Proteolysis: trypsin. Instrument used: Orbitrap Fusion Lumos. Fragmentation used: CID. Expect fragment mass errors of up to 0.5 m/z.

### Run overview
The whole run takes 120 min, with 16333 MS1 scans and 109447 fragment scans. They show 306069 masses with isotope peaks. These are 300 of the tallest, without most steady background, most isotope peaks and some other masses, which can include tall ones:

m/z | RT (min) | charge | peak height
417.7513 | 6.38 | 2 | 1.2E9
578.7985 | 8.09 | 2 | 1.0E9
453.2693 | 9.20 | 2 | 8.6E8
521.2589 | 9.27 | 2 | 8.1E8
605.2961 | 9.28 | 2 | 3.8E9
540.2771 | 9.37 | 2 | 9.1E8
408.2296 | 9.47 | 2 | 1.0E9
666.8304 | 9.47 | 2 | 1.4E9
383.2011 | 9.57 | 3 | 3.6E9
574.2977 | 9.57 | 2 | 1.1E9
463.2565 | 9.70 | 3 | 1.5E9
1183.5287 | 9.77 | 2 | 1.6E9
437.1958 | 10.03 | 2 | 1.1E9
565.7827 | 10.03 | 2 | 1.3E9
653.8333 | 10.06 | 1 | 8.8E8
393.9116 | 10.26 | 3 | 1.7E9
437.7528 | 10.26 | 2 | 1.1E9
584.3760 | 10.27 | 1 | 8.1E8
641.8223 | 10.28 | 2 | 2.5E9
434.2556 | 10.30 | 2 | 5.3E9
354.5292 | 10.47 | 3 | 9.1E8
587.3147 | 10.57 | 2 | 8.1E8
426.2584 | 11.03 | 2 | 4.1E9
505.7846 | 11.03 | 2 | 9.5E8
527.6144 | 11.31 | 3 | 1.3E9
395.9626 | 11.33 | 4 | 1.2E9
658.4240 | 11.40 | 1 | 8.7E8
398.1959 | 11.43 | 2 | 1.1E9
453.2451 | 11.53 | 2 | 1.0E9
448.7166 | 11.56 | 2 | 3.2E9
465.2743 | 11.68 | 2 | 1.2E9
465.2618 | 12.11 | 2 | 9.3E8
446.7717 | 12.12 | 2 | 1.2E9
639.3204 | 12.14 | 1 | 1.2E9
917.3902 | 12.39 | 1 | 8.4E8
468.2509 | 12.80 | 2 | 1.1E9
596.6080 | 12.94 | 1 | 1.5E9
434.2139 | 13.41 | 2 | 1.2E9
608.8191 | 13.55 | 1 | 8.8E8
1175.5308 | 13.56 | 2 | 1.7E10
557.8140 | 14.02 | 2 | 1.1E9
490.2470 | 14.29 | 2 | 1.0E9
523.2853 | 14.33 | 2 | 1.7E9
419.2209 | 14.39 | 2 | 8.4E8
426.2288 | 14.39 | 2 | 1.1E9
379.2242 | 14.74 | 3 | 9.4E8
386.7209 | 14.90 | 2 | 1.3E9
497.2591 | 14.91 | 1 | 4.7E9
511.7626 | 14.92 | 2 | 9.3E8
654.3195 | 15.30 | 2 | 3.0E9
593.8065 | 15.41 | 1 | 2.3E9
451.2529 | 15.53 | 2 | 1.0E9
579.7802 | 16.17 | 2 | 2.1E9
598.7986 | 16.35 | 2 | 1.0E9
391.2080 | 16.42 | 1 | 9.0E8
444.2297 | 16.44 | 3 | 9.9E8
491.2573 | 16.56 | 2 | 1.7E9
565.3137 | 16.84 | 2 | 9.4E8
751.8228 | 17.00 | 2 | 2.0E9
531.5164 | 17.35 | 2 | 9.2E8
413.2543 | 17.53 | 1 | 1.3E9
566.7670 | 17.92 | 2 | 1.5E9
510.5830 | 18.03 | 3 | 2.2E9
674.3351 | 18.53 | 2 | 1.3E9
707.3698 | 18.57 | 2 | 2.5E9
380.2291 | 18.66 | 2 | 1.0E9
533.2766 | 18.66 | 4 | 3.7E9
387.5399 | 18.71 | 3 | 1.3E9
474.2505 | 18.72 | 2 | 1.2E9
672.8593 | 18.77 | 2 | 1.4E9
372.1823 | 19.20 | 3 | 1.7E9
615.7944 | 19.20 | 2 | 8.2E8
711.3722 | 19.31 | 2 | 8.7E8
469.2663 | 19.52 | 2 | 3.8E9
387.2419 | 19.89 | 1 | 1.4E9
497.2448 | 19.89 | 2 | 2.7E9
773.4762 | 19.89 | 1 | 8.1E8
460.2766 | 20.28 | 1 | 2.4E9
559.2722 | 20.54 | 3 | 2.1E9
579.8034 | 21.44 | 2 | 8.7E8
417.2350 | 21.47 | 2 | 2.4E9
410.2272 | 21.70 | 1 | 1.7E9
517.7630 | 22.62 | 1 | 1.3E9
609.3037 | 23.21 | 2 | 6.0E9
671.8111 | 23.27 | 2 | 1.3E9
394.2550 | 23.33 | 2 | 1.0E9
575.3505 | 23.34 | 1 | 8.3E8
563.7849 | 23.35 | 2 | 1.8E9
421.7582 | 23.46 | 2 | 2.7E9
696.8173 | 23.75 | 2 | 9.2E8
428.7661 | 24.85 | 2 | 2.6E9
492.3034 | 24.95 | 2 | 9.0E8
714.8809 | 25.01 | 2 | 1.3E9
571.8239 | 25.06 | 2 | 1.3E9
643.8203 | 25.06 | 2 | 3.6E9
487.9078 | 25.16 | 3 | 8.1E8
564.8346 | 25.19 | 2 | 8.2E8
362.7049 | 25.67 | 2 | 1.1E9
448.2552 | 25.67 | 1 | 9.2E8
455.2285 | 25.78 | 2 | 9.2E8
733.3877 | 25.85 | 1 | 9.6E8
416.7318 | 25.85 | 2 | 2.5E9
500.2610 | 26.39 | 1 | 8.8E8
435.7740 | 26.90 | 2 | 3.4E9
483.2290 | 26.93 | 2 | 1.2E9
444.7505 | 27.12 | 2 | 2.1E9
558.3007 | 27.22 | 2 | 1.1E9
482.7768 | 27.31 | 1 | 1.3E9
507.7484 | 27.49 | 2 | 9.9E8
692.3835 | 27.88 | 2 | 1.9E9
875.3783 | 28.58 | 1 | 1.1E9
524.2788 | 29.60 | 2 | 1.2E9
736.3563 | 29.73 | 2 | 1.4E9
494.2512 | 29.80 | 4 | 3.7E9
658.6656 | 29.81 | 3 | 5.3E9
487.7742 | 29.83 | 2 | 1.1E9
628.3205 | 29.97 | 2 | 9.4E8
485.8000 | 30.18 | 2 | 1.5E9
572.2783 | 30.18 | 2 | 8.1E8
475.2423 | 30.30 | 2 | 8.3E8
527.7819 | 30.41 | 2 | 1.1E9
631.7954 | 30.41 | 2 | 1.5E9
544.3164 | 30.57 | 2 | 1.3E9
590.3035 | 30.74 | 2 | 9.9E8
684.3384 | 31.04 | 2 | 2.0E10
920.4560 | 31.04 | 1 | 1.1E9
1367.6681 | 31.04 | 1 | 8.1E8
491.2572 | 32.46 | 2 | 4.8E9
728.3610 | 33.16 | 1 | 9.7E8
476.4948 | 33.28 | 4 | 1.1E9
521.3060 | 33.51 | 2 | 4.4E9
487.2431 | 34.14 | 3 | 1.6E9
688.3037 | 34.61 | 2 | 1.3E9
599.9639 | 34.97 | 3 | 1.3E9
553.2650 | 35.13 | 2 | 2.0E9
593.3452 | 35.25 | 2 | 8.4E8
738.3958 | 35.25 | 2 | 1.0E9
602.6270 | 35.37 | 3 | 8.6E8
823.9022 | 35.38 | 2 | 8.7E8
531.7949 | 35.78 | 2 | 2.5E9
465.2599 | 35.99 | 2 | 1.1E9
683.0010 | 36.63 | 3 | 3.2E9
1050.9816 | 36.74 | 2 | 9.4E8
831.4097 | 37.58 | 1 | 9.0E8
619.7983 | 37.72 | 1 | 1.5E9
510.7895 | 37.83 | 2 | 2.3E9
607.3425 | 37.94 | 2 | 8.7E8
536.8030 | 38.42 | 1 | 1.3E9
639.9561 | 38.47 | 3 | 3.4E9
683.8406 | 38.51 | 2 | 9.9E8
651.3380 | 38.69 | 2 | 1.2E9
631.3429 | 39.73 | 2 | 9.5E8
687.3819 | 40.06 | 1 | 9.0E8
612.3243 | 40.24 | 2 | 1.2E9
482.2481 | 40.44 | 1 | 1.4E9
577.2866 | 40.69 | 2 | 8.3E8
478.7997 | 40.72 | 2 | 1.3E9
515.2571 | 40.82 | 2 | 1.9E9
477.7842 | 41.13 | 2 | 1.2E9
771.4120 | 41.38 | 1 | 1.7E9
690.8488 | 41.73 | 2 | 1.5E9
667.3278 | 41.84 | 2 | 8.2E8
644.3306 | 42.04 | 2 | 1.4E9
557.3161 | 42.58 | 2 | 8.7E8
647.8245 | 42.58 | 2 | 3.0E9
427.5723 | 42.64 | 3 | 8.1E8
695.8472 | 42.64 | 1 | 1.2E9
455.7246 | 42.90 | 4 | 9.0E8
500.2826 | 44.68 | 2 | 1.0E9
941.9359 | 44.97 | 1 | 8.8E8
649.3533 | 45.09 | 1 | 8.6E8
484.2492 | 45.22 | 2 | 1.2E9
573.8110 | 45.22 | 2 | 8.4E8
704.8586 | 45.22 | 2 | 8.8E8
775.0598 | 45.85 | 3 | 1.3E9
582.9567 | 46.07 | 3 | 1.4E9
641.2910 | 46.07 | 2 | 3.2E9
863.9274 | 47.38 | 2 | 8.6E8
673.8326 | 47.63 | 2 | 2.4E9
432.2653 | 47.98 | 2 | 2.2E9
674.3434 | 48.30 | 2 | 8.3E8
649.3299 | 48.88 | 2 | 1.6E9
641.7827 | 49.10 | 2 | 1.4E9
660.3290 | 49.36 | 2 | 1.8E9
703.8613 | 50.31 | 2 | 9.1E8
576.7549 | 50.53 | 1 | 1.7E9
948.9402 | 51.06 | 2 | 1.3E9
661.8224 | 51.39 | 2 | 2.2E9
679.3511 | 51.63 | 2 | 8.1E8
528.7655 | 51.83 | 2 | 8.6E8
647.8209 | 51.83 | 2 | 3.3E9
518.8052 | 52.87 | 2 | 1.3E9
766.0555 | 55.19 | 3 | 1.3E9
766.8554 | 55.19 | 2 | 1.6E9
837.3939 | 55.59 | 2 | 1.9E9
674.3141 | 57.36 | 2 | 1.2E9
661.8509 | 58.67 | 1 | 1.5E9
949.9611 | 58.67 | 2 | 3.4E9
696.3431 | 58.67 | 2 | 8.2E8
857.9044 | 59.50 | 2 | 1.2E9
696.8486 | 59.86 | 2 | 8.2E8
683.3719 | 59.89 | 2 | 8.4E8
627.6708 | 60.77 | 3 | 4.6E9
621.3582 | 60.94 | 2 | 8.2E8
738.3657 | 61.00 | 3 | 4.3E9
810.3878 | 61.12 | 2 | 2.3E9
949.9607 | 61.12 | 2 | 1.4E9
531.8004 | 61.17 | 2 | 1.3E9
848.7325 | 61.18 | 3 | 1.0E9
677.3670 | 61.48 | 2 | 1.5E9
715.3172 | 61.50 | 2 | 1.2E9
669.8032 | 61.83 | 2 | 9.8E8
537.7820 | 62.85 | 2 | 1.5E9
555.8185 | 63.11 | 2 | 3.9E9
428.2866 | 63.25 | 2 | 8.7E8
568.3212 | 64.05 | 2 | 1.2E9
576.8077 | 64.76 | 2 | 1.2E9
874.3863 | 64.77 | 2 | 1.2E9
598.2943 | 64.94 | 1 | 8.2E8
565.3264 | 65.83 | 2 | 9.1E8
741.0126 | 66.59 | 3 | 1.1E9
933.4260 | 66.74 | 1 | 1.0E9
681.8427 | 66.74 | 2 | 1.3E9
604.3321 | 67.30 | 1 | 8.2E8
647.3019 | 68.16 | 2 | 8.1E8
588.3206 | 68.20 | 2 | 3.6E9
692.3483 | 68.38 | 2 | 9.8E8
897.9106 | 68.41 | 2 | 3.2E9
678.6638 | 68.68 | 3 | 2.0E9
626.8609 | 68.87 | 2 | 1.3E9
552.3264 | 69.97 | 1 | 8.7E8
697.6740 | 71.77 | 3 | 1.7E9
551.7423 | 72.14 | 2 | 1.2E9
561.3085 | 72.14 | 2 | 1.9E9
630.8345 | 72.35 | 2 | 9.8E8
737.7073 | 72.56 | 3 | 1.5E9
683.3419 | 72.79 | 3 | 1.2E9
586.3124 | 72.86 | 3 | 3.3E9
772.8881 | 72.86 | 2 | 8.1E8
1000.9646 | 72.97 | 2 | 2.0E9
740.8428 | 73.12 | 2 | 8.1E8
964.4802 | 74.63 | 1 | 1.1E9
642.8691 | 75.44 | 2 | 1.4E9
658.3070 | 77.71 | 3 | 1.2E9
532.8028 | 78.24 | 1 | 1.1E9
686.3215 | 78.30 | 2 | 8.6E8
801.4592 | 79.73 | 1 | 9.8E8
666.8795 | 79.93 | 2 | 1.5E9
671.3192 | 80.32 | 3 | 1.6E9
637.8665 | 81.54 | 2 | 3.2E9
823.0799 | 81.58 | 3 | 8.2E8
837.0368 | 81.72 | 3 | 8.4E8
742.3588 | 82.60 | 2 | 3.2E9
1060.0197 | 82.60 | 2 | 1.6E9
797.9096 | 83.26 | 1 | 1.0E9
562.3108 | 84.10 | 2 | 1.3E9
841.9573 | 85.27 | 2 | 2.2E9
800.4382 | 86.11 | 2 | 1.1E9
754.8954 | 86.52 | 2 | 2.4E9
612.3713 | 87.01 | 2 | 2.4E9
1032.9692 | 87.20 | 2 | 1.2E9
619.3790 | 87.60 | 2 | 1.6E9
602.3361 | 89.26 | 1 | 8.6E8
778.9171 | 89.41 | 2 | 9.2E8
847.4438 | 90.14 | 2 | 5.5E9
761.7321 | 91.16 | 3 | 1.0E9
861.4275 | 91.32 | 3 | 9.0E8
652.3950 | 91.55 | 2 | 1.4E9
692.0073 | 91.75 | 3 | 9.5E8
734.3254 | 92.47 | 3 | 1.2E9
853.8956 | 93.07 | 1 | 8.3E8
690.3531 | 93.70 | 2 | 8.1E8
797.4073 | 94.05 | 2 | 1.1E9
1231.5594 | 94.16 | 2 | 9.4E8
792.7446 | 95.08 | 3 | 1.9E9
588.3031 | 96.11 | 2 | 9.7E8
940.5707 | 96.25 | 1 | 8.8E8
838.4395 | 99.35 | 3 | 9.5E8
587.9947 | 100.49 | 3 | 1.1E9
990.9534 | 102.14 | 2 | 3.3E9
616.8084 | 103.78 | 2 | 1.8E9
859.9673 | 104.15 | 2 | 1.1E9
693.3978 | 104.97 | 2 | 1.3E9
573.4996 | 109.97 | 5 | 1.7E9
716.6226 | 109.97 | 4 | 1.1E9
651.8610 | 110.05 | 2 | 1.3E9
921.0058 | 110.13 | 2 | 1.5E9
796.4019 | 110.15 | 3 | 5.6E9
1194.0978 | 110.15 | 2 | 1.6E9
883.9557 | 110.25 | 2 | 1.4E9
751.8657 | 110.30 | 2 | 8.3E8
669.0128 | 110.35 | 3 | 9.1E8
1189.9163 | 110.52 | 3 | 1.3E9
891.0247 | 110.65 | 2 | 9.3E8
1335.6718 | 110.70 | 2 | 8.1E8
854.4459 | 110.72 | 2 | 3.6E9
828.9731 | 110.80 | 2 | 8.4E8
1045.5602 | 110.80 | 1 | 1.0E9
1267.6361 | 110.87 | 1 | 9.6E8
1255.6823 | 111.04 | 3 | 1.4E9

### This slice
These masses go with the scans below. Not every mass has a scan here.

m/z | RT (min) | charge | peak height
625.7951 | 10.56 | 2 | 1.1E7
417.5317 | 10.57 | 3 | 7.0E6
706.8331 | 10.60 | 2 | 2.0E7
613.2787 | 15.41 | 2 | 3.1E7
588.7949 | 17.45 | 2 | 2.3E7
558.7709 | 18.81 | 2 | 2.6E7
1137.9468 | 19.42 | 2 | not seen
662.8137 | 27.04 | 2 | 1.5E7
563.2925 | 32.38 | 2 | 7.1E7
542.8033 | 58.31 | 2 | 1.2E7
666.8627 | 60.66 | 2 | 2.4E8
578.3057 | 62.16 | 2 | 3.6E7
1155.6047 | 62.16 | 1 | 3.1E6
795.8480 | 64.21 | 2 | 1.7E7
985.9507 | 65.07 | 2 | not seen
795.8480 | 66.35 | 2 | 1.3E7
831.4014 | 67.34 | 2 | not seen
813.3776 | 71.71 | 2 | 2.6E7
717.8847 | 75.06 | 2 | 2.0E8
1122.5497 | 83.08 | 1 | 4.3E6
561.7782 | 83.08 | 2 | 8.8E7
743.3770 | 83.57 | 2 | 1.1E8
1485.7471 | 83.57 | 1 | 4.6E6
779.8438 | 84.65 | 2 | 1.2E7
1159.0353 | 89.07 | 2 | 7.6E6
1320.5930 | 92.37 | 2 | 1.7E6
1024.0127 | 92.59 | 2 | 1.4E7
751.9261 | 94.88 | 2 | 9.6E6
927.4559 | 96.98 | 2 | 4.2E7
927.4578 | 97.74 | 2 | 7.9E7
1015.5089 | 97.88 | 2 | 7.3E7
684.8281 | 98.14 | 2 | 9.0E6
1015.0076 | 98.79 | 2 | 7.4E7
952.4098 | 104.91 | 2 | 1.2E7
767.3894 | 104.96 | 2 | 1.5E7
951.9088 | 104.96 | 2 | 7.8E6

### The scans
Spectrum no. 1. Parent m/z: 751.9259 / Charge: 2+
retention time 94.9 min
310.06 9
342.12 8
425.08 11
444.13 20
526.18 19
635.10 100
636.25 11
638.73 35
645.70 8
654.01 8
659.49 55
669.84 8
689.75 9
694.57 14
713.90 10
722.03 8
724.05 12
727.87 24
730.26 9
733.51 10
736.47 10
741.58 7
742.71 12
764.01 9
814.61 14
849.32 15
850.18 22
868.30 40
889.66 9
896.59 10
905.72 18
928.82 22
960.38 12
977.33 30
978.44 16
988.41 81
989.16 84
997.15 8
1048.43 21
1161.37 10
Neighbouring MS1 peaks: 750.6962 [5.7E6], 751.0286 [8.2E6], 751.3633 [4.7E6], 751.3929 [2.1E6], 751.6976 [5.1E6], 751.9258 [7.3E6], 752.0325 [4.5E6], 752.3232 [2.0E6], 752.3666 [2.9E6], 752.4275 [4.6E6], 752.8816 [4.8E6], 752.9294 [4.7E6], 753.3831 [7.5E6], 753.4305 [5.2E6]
Explained peaks:
ion	m/z
y2	310.06
b3	342.12
y3	425.08
b5	526.18
y5	635.10
y11++	645.70
y6-H2O	730.26
precursor-H2O++	742.71
y7	849.32
b8	868.30
y8-NH3	960.38
y8	977.33
y8 M+1	978.44
y9	1048.43
y10	1161.37
Possible sequences:
1. VLELAQTLPLDYK | 0.99

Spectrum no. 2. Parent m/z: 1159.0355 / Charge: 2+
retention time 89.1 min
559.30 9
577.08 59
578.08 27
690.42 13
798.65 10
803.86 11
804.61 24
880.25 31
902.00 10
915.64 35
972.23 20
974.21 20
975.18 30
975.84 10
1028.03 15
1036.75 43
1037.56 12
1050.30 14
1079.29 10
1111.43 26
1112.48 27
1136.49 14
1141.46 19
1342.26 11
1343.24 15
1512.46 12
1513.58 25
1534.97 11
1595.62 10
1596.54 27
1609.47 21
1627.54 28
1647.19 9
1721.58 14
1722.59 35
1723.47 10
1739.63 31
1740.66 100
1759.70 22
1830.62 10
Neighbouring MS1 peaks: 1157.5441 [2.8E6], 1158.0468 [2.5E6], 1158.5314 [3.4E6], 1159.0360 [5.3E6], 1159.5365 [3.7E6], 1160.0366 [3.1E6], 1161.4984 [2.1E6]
Explained peaks:
ion	m/z
y5	577.08
y5 M+1	578.08
y6	690.42
y13++	798.65
y14++	880.25
y15++	915.64
y16++	972.23
y9	974.21
y17++	1036.75
y10	1111.43
b10	1342.26
b12	1512.46
y13	1595.62
b13-NH3	1609.47
b14-H2O	1721.58
b14-NH3	1722.59
b14-NH3 M+1	1723.47
b14	1739.63
Possible sequences:
1. EDEIAYC(+125.05)QQHGINLPFDAK picked at isotope +1 | 0.75
2. EDEIAYC(+125.05)QQ(+0.98)HGINLPFDAK | 0.10
3. EDEIAYC(+125.05)Q(+0.98)QHGINLPFDAK | 0.10
The 1 Da shift has two readings: isotope or deamidation.

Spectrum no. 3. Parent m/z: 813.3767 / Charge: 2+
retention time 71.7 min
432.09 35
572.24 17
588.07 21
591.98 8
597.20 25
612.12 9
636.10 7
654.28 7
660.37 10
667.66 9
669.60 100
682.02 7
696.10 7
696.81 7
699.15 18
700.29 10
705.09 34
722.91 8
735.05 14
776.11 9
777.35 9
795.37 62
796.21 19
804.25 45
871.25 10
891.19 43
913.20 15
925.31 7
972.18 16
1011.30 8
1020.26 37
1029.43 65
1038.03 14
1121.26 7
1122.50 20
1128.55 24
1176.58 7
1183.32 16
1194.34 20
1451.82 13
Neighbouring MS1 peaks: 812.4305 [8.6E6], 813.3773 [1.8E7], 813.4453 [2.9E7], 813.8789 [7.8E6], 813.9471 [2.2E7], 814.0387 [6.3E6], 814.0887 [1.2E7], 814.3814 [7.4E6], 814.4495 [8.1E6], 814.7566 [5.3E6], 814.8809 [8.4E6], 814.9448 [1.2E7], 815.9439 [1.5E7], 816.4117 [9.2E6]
Explained peaks:
ion	m/z
y4	432.09
b5-H2O or y6	588.07
y11++	591.98
y13++	699.15
b6	735.05
y8	776.11
precursor-H2O++	804.25
y9	891.19
y10	1020.26
y11	1183.32
b11	1194.34
Possible sequences:
1. LDVDYEN(+0.98)GMGVSIGR | 0.85

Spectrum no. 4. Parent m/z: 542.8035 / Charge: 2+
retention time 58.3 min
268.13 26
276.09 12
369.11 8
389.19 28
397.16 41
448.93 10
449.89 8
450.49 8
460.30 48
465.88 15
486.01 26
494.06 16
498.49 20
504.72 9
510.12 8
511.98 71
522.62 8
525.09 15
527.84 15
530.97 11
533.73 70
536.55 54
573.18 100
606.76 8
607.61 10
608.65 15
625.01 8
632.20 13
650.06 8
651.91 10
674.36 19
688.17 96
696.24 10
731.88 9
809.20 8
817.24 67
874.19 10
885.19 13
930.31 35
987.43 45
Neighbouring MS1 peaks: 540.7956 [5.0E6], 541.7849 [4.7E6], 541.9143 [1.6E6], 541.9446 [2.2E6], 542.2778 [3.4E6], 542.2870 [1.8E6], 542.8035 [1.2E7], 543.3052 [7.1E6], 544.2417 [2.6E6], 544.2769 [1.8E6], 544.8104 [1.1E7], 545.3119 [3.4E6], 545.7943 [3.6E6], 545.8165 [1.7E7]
Explained peaks:
ion	m/z
b3	268.13
y2	276.09
a4	369.11
y3	389.19
b4	397.16
y4	460.30
y8++	465.88
b5-H2O or y9++	494.06
b5	511.98
precursor-H2O++	533.73
y5	573.18
b6	625.01
y6	688.17
b7	696.24
b8	809.20
y7	817.24
y8	930.31
y9	987.43
Possible sequences:
1. PGLEDLALTR | 0.99

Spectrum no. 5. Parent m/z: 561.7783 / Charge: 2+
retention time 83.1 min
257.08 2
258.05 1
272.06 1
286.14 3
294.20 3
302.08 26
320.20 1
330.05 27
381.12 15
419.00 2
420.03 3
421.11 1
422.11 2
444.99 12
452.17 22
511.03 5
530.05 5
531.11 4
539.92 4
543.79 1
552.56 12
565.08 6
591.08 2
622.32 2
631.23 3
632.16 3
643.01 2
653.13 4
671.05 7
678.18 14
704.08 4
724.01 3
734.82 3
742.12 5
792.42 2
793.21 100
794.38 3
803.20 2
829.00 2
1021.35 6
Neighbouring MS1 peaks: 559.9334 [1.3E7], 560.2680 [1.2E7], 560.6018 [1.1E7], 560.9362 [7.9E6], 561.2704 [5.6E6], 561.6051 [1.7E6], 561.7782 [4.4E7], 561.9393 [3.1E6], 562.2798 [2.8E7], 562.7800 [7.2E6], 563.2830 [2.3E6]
Explained peaks:
ion	m/z
y2	294.20
a2	302.08
b2	330.05
y3	381.12
b3	444.99
y4	452.17
y8++	511.03
a4	530.05
b4-H2O	539.92
precursor-H2O++	552.56
y5	565.08
b5-H2O	653.13
b5	671.05
y6	678.18
b6	742.12
y7	793.21
y7 M+1	794.38
y8	1021.35
Possible sequences:
1. TC(+125.05)DLLASFK | 0.99

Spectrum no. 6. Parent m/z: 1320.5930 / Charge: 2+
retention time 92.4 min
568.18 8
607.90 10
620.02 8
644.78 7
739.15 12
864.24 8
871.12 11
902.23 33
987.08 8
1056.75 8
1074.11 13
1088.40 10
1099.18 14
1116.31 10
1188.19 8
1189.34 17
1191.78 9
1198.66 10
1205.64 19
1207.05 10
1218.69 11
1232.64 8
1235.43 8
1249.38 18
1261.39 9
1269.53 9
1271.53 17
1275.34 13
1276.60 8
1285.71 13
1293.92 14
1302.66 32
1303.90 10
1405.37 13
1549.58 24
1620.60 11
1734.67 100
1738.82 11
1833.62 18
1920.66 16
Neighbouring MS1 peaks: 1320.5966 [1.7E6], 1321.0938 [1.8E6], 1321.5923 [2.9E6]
Explained peaks:
ion	m/z
y5	607.90
y6	739.15
y7	902.23
y8	1088.40
y9	1189.34
y23++	1207.05
b14	1235.43
y11	1405.37
y13	1549.58
y14	1620.60
y16	1734.67
b18	1738.82
y17	1833.62
y18	1920.66
Possible sequences:
1. NIANSGYSVGGAGSSETWYMTAFNR | 0.99

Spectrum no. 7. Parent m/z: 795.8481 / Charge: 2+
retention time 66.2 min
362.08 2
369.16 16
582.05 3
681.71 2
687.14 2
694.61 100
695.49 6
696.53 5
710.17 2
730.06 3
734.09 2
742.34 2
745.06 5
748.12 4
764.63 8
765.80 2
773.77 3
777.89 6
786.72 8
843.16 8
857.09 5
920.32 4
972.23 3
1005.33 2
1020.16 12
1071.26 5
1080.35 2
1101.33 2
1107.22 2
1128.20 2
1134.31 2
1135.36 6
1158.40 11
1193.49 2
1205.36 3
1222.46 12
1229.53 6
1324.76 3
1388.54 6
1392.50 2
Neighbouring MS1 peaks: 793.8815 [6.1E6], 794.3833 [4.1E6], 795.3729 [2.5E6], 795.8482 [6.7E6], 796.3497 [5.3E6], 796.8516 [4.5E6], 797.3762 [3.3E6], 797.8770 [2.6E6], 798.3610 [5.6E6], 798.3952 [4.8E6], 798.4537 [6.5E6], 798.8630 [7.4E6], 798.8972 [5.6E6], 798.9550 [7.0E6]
Explained peaks:
ion	m/z
y3	369.16
y11++	694.61
b6-H2O	730.06
b6	748.12
precursor-H2O++	786.72
y7	843.16
y8	1071.26
b9	1107.22
y9	1128.20
b10	1222.46
Possible sequences:
1. TTPYGC(+125.05)PDFDPPR | 0.99

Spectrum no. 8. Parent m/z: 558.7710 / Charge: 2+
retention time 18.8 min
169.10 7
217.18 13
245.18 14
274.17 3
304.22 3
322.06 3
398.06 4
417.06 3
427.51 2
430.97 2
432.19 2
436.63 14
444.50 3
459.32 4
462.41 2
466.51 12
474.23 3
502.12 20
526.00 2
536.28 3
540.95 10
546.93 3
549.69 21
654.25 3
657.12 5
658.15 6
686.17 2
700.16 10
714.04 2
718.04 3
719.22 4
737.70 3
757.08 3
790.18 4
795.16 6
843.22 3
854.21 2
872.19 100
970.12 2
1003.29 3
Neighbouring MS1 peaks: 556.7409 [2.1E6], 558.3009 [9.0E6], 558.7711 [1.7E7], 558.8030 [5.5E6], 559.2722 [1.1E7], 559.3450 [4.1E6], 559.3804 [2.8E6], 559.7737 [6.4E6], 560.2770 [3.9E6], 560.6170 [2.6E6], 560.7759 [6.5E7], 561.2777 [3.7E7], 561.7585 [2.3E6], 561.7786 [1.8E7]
Explained peaks:
ion	m/z
a2	217.18
b2	245.18
y2	274.17
b4	417.06
y8++	436.63
y4	474.23
y9++	502.12
precursor-H2O++	549.69
a7	686.17
y6	700.16
b7	714.04
b8	843.22
y8-H2O	854.21
y8	872.19
y9	1003.29
Possible sequences:
1. IMN(+0.98)GPEAEVR | 0.99

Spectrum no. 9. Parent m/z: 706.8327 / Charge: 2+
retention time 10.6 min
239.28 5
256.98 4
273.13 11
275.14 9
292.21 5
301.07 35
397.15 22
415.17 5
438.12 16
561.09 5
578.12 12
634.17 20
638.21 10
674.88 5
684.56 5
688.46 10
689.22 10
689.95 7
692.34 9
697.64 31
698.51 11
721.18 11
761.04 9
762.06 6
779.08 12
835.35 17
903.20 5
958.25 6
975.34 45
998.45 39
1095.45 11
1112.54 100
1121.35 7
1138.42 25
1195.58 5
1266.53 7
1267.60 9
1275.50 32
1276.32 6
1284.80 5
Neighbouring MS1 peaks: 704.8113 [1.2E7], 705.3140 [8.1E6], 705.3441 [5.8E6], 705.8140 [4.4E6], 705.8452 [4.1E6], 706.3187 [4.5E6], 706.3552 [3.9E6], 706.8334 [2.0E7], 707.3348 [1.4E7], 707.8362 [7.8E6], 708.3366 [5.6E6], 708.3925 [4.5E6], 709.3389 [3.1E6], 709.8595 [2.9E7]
Explained peaks:
ion	m/z
y2-H2O	256.98
a2	273.13
y2	275.14
b2	301.07
b3-H2O	397.15
b3	415.17
y3	438.12
b4-NH3	561.09
b4	578.12
y5 or b10++	634.17
y10++	638.21
b5	692.34
precursor-H2O++	697.64
y6	721.18
b6	779.08
y7	835.35
b8-NH3	958.25
b8	975.34
y8	998.45
y9-NH3	1095.45
y9	1112.54
b9-NH3	1121.35
b9	1138.42
b10	1266.53
y10	1275.50
y10 M+1	1276.32
Possible sequences:
1. HYNYNSPVYQK | 0.99

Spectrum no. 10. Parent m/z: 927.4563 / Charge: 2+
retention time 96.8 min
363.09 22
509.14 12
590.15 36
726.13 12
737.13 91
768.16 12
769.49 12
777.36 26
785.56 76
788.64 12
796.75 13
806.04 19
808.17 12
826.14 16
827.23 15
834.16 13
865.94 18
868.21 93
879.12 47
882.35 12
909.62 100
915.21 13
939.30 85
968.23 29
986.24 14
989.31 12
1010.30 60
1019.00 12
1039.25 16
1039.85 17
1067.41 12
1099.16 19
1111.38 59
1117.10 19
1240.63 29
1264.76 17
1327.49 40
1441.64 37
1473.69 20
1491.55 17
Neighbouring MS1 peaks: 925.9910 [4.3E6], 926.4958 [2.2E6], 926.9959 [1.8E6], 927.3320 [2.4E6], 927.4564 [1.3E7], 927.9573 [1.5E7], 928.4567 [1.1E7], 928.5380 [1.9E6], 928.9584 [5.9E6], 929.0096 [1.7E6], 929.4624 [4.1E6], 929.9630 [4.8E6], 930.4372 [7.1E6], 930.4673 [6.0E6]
Explained peaks:
ion	m/z
y3	363.09
b5-H2O	509.14
y5	590.15
b7-NH3	726.13
y6	737.13
b8-H2O	826.14
y7	868.21
b9	915.21
y8	939.30
b10-H2O	968.23
b10	986.24
y9	1010.30
y10	1111.38
y11	1240.63
y12	1327.49
y13	1441.64
b14	1491.55
Possible sequences:
1. ELGLNSETAAMFNITSR | 0.99

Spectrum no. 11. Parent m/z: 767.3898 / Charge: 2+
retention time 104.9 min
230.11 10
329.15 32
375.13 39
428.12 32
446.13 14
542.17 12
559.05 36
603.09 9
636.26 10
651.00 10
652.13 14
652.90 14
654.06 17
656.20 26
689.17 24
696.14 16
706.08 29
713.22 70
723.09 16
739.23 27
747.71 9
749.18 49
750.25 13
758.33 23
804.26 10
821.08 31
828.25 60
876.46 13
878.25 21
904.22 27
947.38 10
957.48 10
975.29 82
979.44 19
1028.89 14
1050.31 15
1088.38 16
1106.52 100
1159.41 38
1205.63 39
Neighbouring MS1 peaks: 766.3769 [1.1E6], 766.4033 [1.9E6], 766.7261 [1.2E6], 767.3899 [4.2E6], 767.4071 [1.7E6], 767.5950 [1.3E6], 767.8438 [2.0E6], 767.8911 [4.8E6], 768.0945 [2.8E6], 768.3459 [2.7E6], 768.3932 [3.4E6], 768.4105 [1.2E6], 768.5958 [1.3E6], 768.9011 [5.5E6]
Explained peaks:
ion	m/z
b2	230.11
b3	329.15
y3	375.13
b4	428.12
y4	446.13
b5-NH3 or y5-NH3	542.17
b5 or y5	559.05
y11++	603.09
y6	656.20
b6-NH3	689.17
b6	706.08
y7	713.22
precursor-H2O++	758.33
b7-NH3	804.26
b7	821.08
y8	828.25
b8	878.25
y9-H2O or b9-H2O	957.48
y9 or b9	975.29
b10	1088.38
y10	1106.52
b11	1159.41
y11	1205.63
Possible sequences:
1. DNVVMFDGPLASLR | 0.99

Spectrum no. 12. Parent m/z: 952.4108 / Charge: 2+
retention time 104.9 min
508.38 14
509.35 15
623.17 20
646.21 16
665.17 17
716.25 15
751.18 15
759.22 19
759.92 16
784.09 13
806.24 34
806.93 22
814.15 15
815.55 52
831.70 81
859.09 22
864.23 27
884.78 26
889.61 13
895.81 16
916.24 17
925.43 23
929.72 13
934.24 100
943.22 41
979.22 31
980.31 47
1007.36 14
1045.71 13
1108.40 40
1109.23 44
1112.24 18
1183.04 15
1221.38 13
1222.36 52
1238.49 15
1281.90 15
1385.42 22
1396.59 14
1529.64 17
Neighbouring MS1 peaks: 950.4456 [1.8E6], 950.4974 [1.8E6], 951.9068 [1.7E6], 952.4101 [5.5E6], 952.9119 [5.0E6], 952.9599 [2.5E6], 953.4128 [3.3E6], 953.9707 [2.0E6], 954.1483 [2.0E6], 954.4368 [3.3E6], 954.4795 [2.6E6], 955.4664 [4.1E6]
Explained peaks:
ion	m/z
y3	508.38
y4	623.17
y5	751.18
y12++	815.55
y13++	859.09
precursor-H2O++	943.22
y6	979.22
y7	1108.40
y8	1221.38
Possible sequences:
1. WSTGSYLEC(+125.05)QDFWR picked at isotope +1 | 0.95

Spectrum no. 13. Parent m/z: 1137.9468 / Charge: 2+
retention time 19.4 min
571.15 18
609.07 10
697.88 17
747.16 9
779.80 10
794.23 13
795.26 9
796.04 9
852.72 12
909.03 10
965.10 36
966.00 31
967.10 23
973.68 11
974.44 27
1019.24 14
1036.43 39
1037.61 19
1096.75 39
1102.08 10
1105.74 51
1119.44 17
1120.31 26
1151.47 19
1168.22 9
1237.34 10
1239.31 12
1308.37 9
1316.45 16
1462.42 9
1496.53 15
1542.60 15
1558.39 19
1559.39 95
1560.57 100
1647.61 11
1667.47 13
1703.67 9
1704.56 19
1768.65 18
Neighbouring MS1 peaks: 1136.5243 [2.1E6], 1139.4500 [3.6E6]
Explained peaks: none
Possible sequences: not identified

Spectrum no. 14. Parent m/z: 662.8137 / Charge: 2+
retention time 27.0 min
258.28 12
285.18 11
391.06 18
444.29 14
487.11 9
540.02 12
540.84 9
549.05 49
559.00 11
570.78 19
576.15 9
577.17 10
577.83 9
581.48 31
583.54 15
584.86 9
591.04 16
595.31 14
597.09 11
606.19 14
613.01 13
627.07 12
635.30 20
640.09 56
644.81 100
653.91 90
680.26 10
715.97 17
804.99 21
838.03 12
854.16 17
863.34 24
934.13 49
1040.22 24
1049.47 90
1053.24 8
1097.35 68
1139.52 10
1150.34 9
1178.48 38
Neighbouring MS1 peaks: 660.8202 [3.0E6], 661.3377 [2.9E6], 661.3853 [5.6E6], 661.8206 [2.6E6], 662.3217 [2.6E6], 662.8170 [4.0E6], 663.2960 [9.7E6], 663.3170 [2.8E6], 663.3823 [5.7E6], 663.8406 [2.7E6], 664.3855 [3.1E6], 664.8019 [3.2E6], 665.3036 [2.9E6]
Explained peaks:
ion	m/z
y3	391.06
y10++	584.86
b5-H2O	627.07
precursor-H2O++	653.91
y6	680.26
b7	863.34
b8	934.13
b9	1049.47
y9	1053.24
y10-H2O or a10	1150.34
b10	1178.48
Possible sequences:
1. RDEMIAFADEK | 0.95

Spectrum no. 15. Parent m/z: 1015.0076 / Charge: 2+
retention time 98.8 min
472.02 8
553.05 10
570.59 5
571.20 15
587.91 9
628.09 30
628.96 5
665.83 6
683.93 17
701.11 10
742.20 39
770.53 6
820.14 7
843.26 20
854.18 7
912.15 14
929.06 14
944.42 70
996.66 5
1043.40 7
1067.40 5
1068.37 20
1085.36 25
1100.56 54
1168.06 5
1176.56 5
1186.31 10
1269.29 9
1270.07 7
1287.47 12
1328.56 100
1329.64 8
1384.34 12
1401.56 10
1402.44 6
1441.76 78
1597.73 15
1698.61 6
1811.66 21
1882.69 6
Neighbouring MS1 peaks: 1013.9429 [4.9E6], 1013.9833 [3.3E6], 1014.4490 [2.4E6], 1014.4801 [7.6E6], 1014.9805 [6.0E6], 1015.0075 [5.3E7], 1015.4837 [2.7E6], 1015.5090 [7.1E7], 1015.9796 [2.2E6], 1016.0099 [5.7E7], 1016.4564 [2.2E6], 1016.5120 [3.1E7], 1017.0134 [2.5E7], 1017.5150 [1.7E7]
Explained peaks:
ion	m/z
b5-NH3	472.02
b6-NH3	571.20
b6	587.91
y6	628.09
y6 M+1	628.96
b7-NH3	683.93
b7	701.11
y7	742.20
y8	843.26
b8-NH3	912.15
b8	929.06
y9	944.42
y10	1043.40
b10-H2O	1067.40
b10-NH3	1068.37
b10	1085.36
y11	1100.56
b11	1186.31
b12-H2O	1269.29
b12	1287.47
y12	1328.56
y12 M+1	1329.64
b13-NH3	1384.34
b13	1401.56
b13 M+1	1402.44
y13	1441.76
y15	1597.73
b16	1698.61
b17	1811.66
b18	1882.69
Possible sequences:
1. ANDMGVIC(+125.05)GVTTNPSLIAK | 0.99

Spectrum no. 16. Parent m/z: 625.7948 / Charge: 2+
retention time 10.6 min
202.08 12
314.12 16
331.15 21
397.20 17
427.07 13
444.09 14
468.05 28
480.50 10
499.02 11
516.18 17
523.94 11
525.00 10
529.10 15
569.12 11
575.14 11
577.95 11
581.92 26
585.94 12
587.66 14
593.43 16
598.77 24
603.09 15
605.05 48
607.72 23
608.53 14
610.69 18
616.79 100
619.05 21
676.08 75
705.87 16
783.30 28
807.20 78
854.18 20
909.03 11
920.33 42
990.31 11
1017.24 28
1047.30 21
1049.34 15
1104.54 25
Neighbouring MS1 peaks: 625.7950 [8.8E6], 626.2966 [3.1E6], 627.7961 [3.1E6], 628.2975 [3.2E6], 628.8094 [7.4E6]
Explained peaks:
ion	m/z
b2	202.08
b3-NH3	314.12
b3	331.15
y3	397.20
b4-NH3	427.07
b4	444.09
y4	468.05
b5	575.14
y5	605.05
precursor-H2O++	616.79
y6	676.08
b7	783.30
y7	807.20
b8	854.18
y8	920.33
b9	1017.24
y9	1049.34
Possible sequences:
1. SNELMAHAYSK | 0.99

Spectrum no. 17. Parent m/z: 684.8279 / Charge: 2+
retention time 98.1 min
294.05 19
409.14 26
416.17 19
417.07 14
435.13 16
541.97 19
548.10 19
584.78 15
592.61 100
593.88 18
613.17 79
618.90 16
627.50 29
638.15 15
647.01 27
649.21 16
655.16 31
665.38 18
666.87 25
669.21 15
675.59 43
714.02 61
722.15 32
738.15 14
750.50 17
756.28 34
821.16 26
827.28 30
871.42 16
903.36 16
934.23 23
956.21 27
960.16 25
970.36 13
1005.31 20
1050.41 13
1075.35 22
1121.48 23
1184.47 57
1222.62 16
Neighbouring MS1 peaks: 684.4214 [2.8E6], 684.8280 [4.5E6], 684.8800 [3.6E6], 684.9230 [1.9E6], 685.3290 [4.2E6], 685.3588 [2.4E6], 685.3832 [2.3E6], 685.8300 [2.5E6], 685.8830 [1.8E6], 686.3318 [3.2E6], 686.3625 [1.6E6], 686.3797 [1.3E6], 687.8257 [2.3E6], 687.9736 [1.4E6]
Explained peaks:
ion	m/z
y2	294.05
y3	409.14
b4	541.97
y9++	592.61
y5	613.17
y10++	649.21
b5	655.16
precursor-H2O++	675.59
y6	714.02
b6-H2O	738.15
b6	756.28
y7	827.28
y8	956.21
b8	960.16
b9	1075.35
y9	1184.47
b10	1222.62
Possible sequences:
1. ALC(+125.05)EITGFDFK | 0.99

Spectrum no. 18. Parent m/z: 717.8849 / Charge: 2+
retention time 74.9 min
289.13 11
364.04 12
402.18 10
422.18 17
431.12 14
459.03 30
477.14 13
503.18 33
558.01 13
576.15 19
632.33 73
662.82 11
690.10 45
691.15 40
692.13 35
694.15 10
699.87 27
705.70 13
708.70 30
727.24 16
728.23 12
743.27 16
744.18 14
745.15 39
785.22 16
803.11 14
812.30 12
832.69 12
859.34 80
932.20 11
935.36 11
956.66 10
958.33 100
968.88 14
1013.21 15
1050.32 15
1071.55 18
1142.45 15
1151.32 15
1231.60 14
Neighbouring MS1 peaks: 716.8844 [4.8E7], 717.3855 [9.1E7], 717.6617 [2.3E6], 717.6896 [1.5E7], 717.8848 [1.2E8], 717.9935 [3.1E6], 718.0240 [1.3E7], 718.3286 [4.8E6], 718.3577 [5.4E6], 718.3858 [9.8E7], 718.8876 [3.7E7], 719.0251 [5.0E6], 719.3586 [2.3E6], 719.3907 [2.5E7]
Explained peaks:
ion	m/z
y2	289.13
b3	364.04
y3	402.18
b4-H2O	459.03
b4	477.14
y4	503.18
b5-H2O	558.01
b5	576.15
y5	632.33
b6	690.10
precursor-H2O++	708.70
y6-H2O	727.24
y6	745.15
b7-H2O	785.22
b7	803.11
y7	859.34
b8	932.20
y8	958.33
y9	1071.55
y10	1142.45
Possible sequences:
1. EYAIVNLETLNR | 0.99

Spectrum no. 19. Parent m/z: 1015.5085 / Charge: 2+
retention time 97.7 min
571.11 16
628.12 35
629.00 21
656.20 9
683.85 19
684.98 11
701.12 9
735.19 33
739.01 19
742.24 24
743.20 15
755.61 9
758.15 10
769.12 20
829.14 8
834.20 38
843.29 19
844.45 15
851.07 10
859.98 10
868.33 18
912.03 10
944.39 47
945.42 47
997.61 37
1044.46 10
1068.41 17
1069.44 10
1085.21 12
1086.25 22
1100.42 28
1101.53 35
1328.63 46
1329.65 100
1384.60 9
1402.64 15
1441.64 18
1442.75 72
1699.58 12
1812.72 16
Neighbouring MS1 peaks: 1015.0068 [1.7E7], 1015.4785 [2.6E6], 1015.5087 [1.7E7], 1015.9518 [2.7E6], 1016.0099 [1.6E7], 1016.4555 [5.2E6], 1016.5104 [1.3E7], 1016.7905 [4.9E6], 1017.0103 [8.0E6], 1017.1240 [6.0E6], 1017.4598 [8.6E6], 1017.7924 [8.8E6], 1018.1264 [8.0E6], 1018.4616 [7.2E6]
Relative to scan 15, the neutral mass is about 1.00 Da heavier. The peaks in common include that scan's b7, b10 and y6.
Explained peaks:
ion	m/z
b6-NH3	571.11
y6	628.12
b7	701.12
y9	945.42
y10	1044.46
b10-NH3	1068.41
b10-NH3 M+1	1069.44
b10	1085.21
y11	1101.53
y12	1329.65
b13-H2O	1384.60
b13	1402.64
y13	1442.75
b16	1699.58
b17	1812.72
Possible sequences:
1. ANDMGVIC(+125.05)GVTTN(+0.98)PSLIAK | 0.75
2. ANDMGVIC(+125.05)GVTTNPSLIAK picked at isotope +1 | 0.10
3. AN(+0.98)DMGVIC(+125.05)GVTTNPSLIAK | 0.05
The 1 Da shift has two readings: isotope or deamidation.

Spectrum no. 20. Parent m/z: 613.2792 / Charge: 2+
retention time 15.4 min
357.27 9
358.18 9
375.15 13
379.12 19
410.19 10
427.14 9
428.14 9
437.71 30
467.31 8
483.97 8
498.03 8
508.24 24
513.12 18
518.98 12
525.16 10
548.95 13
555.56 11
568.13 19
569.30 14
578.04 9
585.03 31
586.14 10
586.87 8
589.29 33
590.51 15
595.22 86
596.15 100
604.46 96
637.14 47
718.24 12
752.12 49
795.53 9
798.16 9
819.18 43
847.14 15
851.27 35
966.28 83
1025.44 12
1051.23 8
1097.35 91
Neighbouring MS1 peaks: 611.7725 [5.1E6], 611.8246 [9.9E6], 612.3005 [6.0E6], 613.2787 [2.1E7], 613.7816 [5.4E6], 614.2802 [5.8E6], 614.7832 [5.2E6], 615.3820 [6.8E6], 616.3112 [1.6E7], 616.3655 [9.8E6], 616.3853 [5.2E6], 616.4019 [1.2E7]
Explained peaks:
ion	m/z
b3-NH3	358.18
b3	375.15
y3	379.12
y4	508.24
b5	589.29
precursor-H2O++	604.46
y5	637.14
b6	718.24
y6	752.12
b7	847.14
y7	851.27
y8	966.28
b9	1051.23
y9	1097.35
Possible sequences:
1. KMDVDEEGFR | 0.99

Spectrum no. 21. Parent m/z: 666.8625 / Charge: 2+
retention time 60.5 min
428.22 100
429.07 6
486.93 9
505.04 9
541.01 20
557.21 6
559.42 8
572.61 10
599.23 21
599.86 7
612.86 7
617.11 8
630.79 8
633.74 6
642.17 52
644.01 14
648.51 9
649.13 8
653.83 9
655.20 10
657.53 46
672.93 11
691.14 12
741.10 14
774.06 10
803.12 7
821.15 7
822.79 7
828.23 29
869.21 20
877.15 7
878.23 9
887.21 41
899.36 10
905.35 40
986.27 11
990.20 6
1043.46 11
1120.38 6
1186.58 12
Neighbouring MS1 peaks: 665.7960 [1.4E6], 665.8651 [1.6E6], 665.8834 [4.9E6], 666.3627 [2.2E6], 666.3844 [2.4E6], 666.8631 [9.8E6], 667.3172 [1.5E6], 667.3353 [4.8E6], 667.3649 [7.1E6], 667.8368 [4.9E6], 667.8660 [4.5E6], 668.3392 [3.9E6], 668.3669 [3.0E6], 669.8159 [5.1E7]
Explained peaks:
ion	m/z
y4	428.22
y4 M+1	429.07
b6-H2O	486.93
b6	505.04
y5	541.01
y12++	572.61
y6	642.17
precursor-H2O++	657.53
b8	691.14
y7	741.10
b9-H2O	774.06
y8	828.23
a10	877.15
b10-H2O	887.21
y9	899.36
b10	905.35
y10	986.27
y11	1043.46
b13	1186.58
Possible sequences:
1. GMTGSASVTIPALK | 0.99

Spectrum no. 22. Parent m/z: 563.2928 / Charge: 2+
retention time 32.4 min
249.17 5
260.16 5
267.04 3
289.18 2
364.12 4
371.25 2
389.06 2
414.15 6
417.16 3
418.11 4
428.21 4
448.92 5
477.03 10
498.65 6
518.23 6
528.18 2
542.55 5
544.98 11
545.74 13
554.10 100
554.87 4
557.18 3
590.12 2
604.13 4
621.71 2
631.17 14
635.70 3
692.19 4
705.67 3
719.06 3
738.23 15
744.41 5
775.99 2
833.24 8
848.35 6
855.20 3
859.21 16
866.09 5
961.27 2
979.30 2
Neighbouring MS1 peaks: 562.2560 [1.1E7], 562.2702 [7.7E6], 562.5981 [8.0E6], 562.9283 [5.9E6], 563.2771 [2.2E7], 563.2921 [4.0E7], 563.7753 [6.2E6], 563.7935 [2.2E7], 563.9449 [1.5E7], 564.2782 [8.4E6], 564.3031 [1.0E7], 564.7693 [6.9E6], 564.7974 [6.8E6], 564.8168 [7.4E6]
Explained peaks:
ion	m/z
b2-H2O	249.17
y2	260.16
b2	267.04
y3-H2O	371.25
y3	389.06
b4-H2O	477.03
y8++	498.65
y4	518.23
precursor-H2O++	554.10
b5-H2O	590.12
y5	631.17
y6	744.41
b7-H2O	848.35
y7	859.21
b7	866.09
b8-H2O	961.27
b8	979.30
Possible sequences:
1. EHDILEEIK | 0.99

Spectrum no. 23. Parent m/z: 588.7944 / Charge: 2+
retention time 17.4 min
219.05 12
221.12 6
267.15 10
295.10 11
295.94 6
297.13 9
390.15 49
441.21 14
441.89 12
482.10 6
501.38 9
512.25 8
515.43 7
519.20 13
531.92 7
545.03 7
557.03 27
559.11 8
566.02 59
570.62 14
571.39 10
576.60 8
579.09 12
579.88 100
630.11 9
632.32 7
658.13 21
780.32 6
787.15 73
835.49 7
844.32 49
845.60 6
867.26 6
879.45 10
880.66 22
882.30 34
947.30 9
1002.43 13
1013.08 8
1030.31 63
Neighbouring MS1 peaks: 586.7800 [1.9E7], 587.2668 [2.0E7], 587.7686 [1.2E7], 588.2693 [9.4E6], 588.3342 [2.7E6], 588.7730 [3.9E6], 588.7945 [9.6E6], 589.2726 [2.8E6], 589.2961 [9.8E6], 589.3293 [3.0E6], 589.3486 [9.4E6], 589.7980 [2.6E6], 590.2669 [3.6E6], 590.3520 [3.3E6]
Explained peaks:
ion	m/z
y3	390.15
y4	519.20
b4	545.03
precursor-H2O++	579.88
y5	632.32
b5	658.13
b6	787.15
b7	844.32
y8-H2O or a8	1002.43
b8	1030.31
Possible sequences:
1. REQMLEGWK | 0.85

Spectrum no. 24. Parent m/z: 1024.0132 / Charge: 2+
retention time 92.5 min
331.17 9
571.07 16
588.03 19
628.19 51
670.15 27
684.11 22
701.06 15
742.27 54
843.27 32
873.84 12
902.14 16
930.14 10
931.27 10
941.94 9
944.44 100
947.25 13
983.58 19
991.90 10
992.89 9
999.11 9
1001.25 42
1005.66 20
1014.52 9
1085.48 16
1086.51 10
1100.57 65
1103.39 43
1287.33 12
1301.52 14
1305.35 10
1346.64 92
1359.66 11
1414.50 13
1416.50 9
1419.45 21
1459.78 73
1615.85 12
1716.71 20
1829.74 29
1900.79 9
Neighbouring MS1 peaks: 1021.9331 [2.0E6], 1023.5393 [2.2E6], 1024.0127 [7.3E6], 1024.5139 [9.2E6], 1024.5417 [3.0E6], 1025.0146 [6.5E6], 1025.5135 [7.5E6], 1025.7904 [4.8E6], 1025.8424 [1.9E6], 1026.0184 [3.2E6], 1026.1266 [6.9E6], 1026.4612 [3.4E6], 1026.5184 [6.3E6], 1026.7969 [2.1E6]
Explained peaks:
ion	m/z
y3	331.17
y6	628.19
y7	742.27
y8	843.27
y9	944.44
y11	1100.57
Possible sequences:
1. ANDM(+15.99)GVIC(+125.05)GVTTNPSLIAK picked at isotope +2 | 0.35
2. AN(+0.98)DM(+15.99)GVIC(+125.05)GVTTNPSLIAK picked at isotope +1 | 0.15
3. RFTC(+125.05)PLTGM(+15.99)WPINTLR | 0.10

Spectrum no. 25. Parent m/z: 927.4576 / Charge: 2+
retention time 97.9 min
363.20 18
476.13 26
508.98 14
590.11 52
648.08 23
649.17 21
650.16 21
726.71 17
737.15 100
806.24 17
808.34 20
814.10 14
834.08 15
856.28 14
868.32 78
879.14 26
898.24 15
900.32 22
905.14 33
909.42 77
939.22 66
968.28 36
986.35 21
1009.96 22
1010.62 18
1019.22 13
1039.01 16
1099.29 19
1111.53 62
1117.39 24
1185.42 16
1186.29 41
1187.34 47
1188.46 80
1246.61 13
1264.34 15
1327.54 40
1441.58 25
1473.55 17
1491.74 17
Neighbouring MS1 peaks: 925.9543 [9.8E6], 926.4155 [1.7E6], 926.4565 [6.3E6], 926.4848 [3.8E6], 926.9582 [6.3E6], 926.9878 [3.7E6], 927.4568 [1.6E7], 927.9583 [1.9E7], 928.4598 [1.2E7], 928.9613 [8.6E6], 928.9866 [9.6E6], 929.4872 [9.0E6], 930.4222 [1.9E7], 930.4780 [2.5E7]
The same precursor as scan 10. The peaks in common include scan 10's y3, y5, y6, y7, y8, y10, y12 and y13.
Explained peaks:
ion	m/z
y3	363.20
y4	476.13
y5	590.11
y6	737.15
y15++	806.24
y7	868.32
b9-NH3	898.24
y8	939.22
b10-H2O	968.28
b10	986.35
y10	1111.53
b11	1117.39
b12	1264.34
y12	1327.54
y13	1441.58
b14-H2O	1473.55
b14	1491.74
Possible sequences:
1. ELGLNSETAAMFNITSR | 0.99

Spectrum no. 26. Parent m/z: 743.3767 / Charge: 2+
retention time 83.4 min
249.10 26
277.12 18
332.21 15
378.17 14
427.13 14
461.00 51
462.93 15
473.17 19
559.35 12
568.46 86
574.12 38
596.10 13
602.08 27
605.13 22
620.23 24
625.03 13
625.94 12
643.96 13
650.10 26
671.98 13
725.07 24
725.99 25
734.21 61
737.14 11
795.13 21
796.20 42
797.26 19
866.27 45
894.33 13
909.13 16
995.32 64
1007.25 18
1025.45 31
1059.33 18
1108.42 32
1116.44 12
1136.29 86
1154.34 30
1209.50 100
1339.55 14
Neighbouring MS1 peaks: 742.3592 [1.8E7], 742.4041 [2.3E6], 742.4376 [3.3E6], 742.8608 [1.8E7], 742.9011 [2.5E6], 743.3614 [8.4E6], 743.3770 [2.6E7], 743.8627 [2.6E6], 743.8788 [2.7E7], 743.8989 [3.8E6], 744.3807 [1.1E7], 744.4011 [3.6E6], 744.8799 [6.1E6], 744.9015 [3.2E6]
Explained peaks:
ion	m/z
a2	249.10
b2	277.12
y3	332.21
b3	378.17
y4	461.00
b4-H2O	473.17
y5	574.12
b5-H2O	602.08
y10++	605.13
b5	620.23
precursor-H2O++	734.21
y6	737.14
y7	866.27
b7-H2O	894.33
y8	995.32
b8	1025.45
y9	1108.42
b9	1154.34
y10	1209.50
b11	1339.55
Possible sequences:
1. YLTLEEYIENAK | 0.99

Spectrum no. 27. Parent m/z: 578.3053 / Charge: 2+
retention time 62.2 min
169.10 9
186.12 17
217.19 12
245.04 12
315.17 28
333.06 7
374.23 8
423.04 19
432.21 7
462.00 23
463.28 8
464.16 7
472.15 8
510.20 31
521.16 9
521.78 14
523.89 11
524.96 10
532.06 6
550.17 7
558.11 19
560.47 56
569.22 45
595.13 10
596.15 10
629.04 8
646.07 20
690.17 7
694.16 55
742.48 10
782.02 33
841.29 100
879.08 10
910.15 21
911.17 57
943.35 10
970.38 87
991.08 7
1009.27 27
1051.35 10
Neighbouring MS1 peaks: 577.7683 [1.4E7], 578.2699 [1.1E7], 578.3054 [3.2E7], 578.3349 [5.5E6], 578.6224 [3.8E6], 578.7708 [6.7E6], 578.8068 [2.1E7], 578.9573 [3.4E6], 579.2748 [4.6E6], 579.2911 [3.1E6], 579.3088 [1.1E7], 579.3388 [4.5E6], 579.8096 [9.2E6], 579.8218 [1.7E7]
Explained peaks:
ion	m/z
b2	186.12
b3	315.17
y3	423.04
b4	462.00
y4	510.20
y9++	521.16
b5-NH3	558.11
precursor-H2O++	569.22
b6-NH3	629.04
b6	646.07
y6	694.16
y7	841.29
b8-NH3	879.08
y8	970.38
b9-H2O	991.08
b9	1009.27
Possible sequences:
1. NAEFLASYIK | 0.99

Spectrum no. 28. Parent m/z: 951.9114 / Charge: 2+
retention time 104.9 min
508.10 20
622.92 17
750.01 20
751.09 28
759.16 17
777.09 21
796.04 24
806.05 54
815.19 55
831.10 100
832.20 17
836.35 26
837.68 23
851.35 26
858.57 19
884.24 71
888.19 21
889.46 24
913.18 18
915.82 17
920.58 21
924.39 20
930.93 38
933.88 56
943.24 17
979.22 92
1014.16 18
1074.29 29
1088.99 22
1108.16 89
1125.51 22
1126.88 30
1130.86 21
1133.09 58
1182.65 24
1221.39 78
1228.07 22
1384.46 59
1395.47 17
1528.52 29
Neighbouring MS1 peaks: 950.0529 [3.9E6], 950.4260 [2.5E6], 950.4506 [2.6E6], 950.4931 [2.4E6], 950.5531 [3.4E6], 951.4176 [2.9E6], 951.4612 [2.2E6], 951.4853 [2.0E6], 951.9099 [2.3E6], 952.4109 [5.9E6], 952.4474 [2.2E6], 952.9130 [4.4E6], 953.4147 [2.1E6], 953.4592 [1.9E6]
Explained peaks:
ion	m/z
y3	508.10
y5	751.09
y12++	815.19
b8	924.39
y6	979.22
y7	1108.16
y8	1221.39
y9	1384.46
b11	1395.47
y11	1528.52
Possible sequences:
1. WSTGSYLEC(+125.05)QDFWR | 0.99

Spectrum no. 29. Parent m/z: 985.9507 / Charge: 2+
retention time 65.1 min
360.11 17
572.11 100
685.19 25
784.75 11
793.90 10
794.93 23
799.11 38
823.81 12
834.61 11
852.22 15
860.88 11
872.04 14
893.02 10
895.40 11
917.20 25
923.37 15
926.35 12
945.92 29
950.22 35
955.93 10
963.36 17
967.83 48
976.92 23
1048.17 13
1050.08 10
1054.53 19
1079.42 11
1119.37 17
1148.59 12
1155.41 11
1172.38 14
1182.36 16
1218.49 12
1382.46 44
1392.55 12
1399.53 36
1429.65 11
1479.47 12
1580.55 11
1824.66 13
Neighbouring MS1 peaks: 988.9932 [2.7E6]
Explained peaks:
ion	m/z
y3	360.11
y5	572.11
y6	685.19
y7	799.11
precursor-H2O++	976.92
y9	1148.59
b9-NH3	1155.41
b9	1172.38
b11-NH3	1382.46
y11	1392.55
b11	1399.53
y12	1479.47
y13	1580.55
y15-H2O	1824.66
Possible sequences:
1. QVYTSEDYWNLPDGQR | 0.98

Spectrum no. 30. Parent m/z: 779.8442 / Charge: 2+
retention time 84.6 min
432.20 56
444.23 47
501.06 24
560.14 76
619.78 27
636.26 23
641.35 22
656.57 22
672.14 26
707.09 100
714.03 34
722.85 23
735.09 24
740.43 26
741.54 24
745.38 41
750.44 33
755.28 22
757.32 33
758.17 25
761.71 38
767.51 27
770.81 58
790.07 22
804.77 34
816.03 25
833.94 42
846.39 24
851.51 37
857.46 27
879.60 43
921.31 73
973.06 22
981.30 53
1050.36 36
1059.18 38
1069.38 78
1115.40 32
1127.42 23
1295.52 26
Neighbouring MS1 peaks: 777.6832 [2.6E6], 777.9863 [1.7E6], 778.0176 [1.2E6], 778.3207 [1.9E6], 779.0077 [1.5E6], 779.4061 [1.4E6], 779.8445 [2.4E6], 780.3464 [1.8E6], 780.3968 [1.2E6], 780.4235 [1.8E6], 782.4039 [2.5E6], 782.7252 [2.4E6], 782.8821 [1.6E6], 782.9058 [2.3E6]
Explained peaks:
ion	m/z
y3	432.20
y4	560.14
y5	707.09
b6-H2O	735.09
precursor-H2O++	770.81
y7	921.31
b8-H2O	981.30
y8	1050.36
b9	1127.42
Possible sequences:
1. EESYEDVFQWAR | 0.90

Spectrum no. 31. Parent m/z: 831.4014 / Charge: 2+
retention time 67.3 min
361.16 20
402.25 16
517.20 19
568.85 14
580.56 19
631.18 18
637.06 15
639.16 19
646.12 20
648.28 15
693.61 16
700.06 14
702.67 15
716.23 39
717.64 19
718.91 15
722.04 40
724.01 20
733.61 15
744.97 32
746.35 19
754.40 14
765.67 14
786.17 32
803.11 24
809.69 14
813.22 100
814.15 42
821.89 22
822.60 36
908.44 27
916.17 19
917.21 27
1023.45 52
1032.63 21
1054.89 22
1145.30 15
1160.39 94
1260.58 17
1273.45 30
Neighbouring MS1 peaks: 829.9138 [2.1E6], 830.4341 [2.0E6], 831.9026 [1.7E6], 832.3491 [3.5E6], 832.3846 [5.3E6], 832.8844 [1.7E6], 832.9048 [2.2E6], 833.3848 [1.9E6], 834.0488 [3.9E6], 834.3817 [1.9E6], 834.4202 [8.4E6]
Explained peaks:
ion	m/z
a4	361.16
y3	402.25
y4	517.20
y9++	580.56
b6	639.16
y5	646.12
y11++	693.61
y12++	722.04
y6	744.97
b7	754.40
precursor-H2O++	822.60
y7	908.44
b8	917.21
y8	1023.45
b10	1145.30
y9	1160.39
b11	1260.58
y10	1273.45
Possible sequences:
1. SMGLIHDYVEDLNR | 0.99

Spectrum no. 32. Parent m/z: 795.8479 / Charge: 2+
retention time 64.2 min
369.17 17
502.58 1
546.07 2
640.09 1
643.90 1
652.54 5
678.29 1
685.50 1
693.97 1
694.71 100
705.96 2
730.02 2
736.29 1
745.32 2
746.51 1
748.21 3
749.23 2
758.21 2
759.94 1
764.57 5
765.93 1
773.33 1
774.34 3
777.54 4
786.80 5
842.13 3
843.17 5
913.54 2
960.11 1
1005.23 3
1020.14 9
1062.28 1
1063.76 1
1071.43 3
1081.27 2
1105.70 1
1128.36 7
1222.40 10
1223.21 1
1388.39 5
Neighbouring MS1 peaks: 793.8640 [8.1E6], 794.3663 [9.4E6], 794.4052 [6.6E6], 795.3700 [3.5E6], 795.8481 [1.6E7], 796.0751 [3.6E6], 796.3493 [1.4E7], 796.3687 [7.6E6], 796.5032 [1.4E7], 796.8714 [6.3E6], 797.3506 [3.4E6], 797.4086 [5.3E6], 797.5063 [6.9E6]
The same precursor as scan 7, but 2 min earlier. Shared peaks include scan 7's b6, b10, y3, y8, y9 and y11++.
Explained peaks:
ion	m/z
y3	369.17
y11++	694.71
b6	748.21
precursor-H2O++	786.80
y8	1071.43
y9	1128.36
b10	1222.40
b10 M+1	1223.21
Possible sequences:
1. TTPYGC(+125.05)PDFDPPR | 0.99

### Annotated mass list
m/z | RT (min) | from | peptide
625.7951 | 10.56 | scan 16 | SNELMAHAYSK
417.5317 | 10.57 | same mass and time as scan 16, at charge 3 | SNELMAHAYSK
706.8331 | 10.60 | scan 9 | HYNYNSPVYQK
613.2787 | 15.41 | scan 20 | KMDVDEEGFR
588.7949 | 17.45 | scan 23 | REQMLEGWK
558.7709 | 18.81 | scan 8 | IMN(+0.98)GPEAEVR
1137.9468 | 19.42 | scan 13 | not assigned
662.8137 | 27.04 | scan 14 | RDEMIAFADEK
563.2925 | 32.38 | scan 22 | EHDILEEIK
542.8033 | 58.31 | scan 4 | PGLEDLALTR
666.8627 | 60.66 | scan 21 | GMTGSASVTIPALK
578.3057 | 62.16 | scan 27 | NAEFLASYIK
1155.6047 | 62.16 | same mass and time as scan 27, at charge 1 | NAEFLASYIK
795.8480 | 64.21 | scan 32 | TTPYGC(+125.05)PDFDPPR
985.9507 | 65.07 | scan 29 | QVYTSEDYWNLPDGQR
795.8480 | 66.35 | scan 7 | TTPYGC(+125.05)PDFDPPR
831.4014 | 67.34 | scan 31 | SMGLIHDYVEDLNR
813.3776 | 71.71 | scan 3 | LDVDYEN(+0.98)GMGVSIGR
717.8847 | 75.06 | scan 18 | EYAIVNLETLNR
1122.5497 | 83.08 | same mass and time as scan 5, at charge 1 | TC(+125.05)DLLASFK
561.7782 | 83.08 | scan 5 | TC(+125.05)DLLASFK
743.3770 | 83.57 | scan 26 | YLTLEEYIENAK
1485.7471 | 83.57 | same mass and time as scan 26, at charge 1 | YLTLEEYIENAK
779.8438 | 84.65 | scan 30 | EESYEDVFQWAR
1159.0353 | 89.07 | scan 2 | EDEIAYC(+125.05)QQHGINLPFDAK picked at isotope +1 (uncertain)
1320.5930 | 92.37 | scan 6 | NIANSGYSVGGAGSSETWYMTAFNR
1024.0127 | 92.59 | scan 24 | ANDM(+15.99)GVIC(+125.05)GVTTNPSLIAK picked at isotope +2 (only a guess)
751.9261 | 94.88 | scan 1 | VLELAQTLPLDYK
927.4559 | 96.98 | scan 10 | ELGLNSETAAMFNITSR
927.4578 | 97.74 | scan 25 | ELGLNSETAAMFNITSR
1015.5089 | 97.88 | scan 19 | ANDMGVIC(+125.05)GVTTN(+0.98)PSLIAK (uncertain)
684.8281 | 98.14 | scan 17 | ALC(+125.05)EITGFDFK
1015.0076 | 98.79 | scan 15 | ANDMGVIC(+125.05)GVTTNPSLIAK
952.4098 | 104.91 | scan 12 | WSTGSYLEC(+125.05)QDFWR picked at isotope +1
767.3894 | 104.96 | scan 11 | DNVVMFDGPLASLR
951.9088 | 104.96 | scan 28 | WSTGSYLEC(+125.05)QDFWR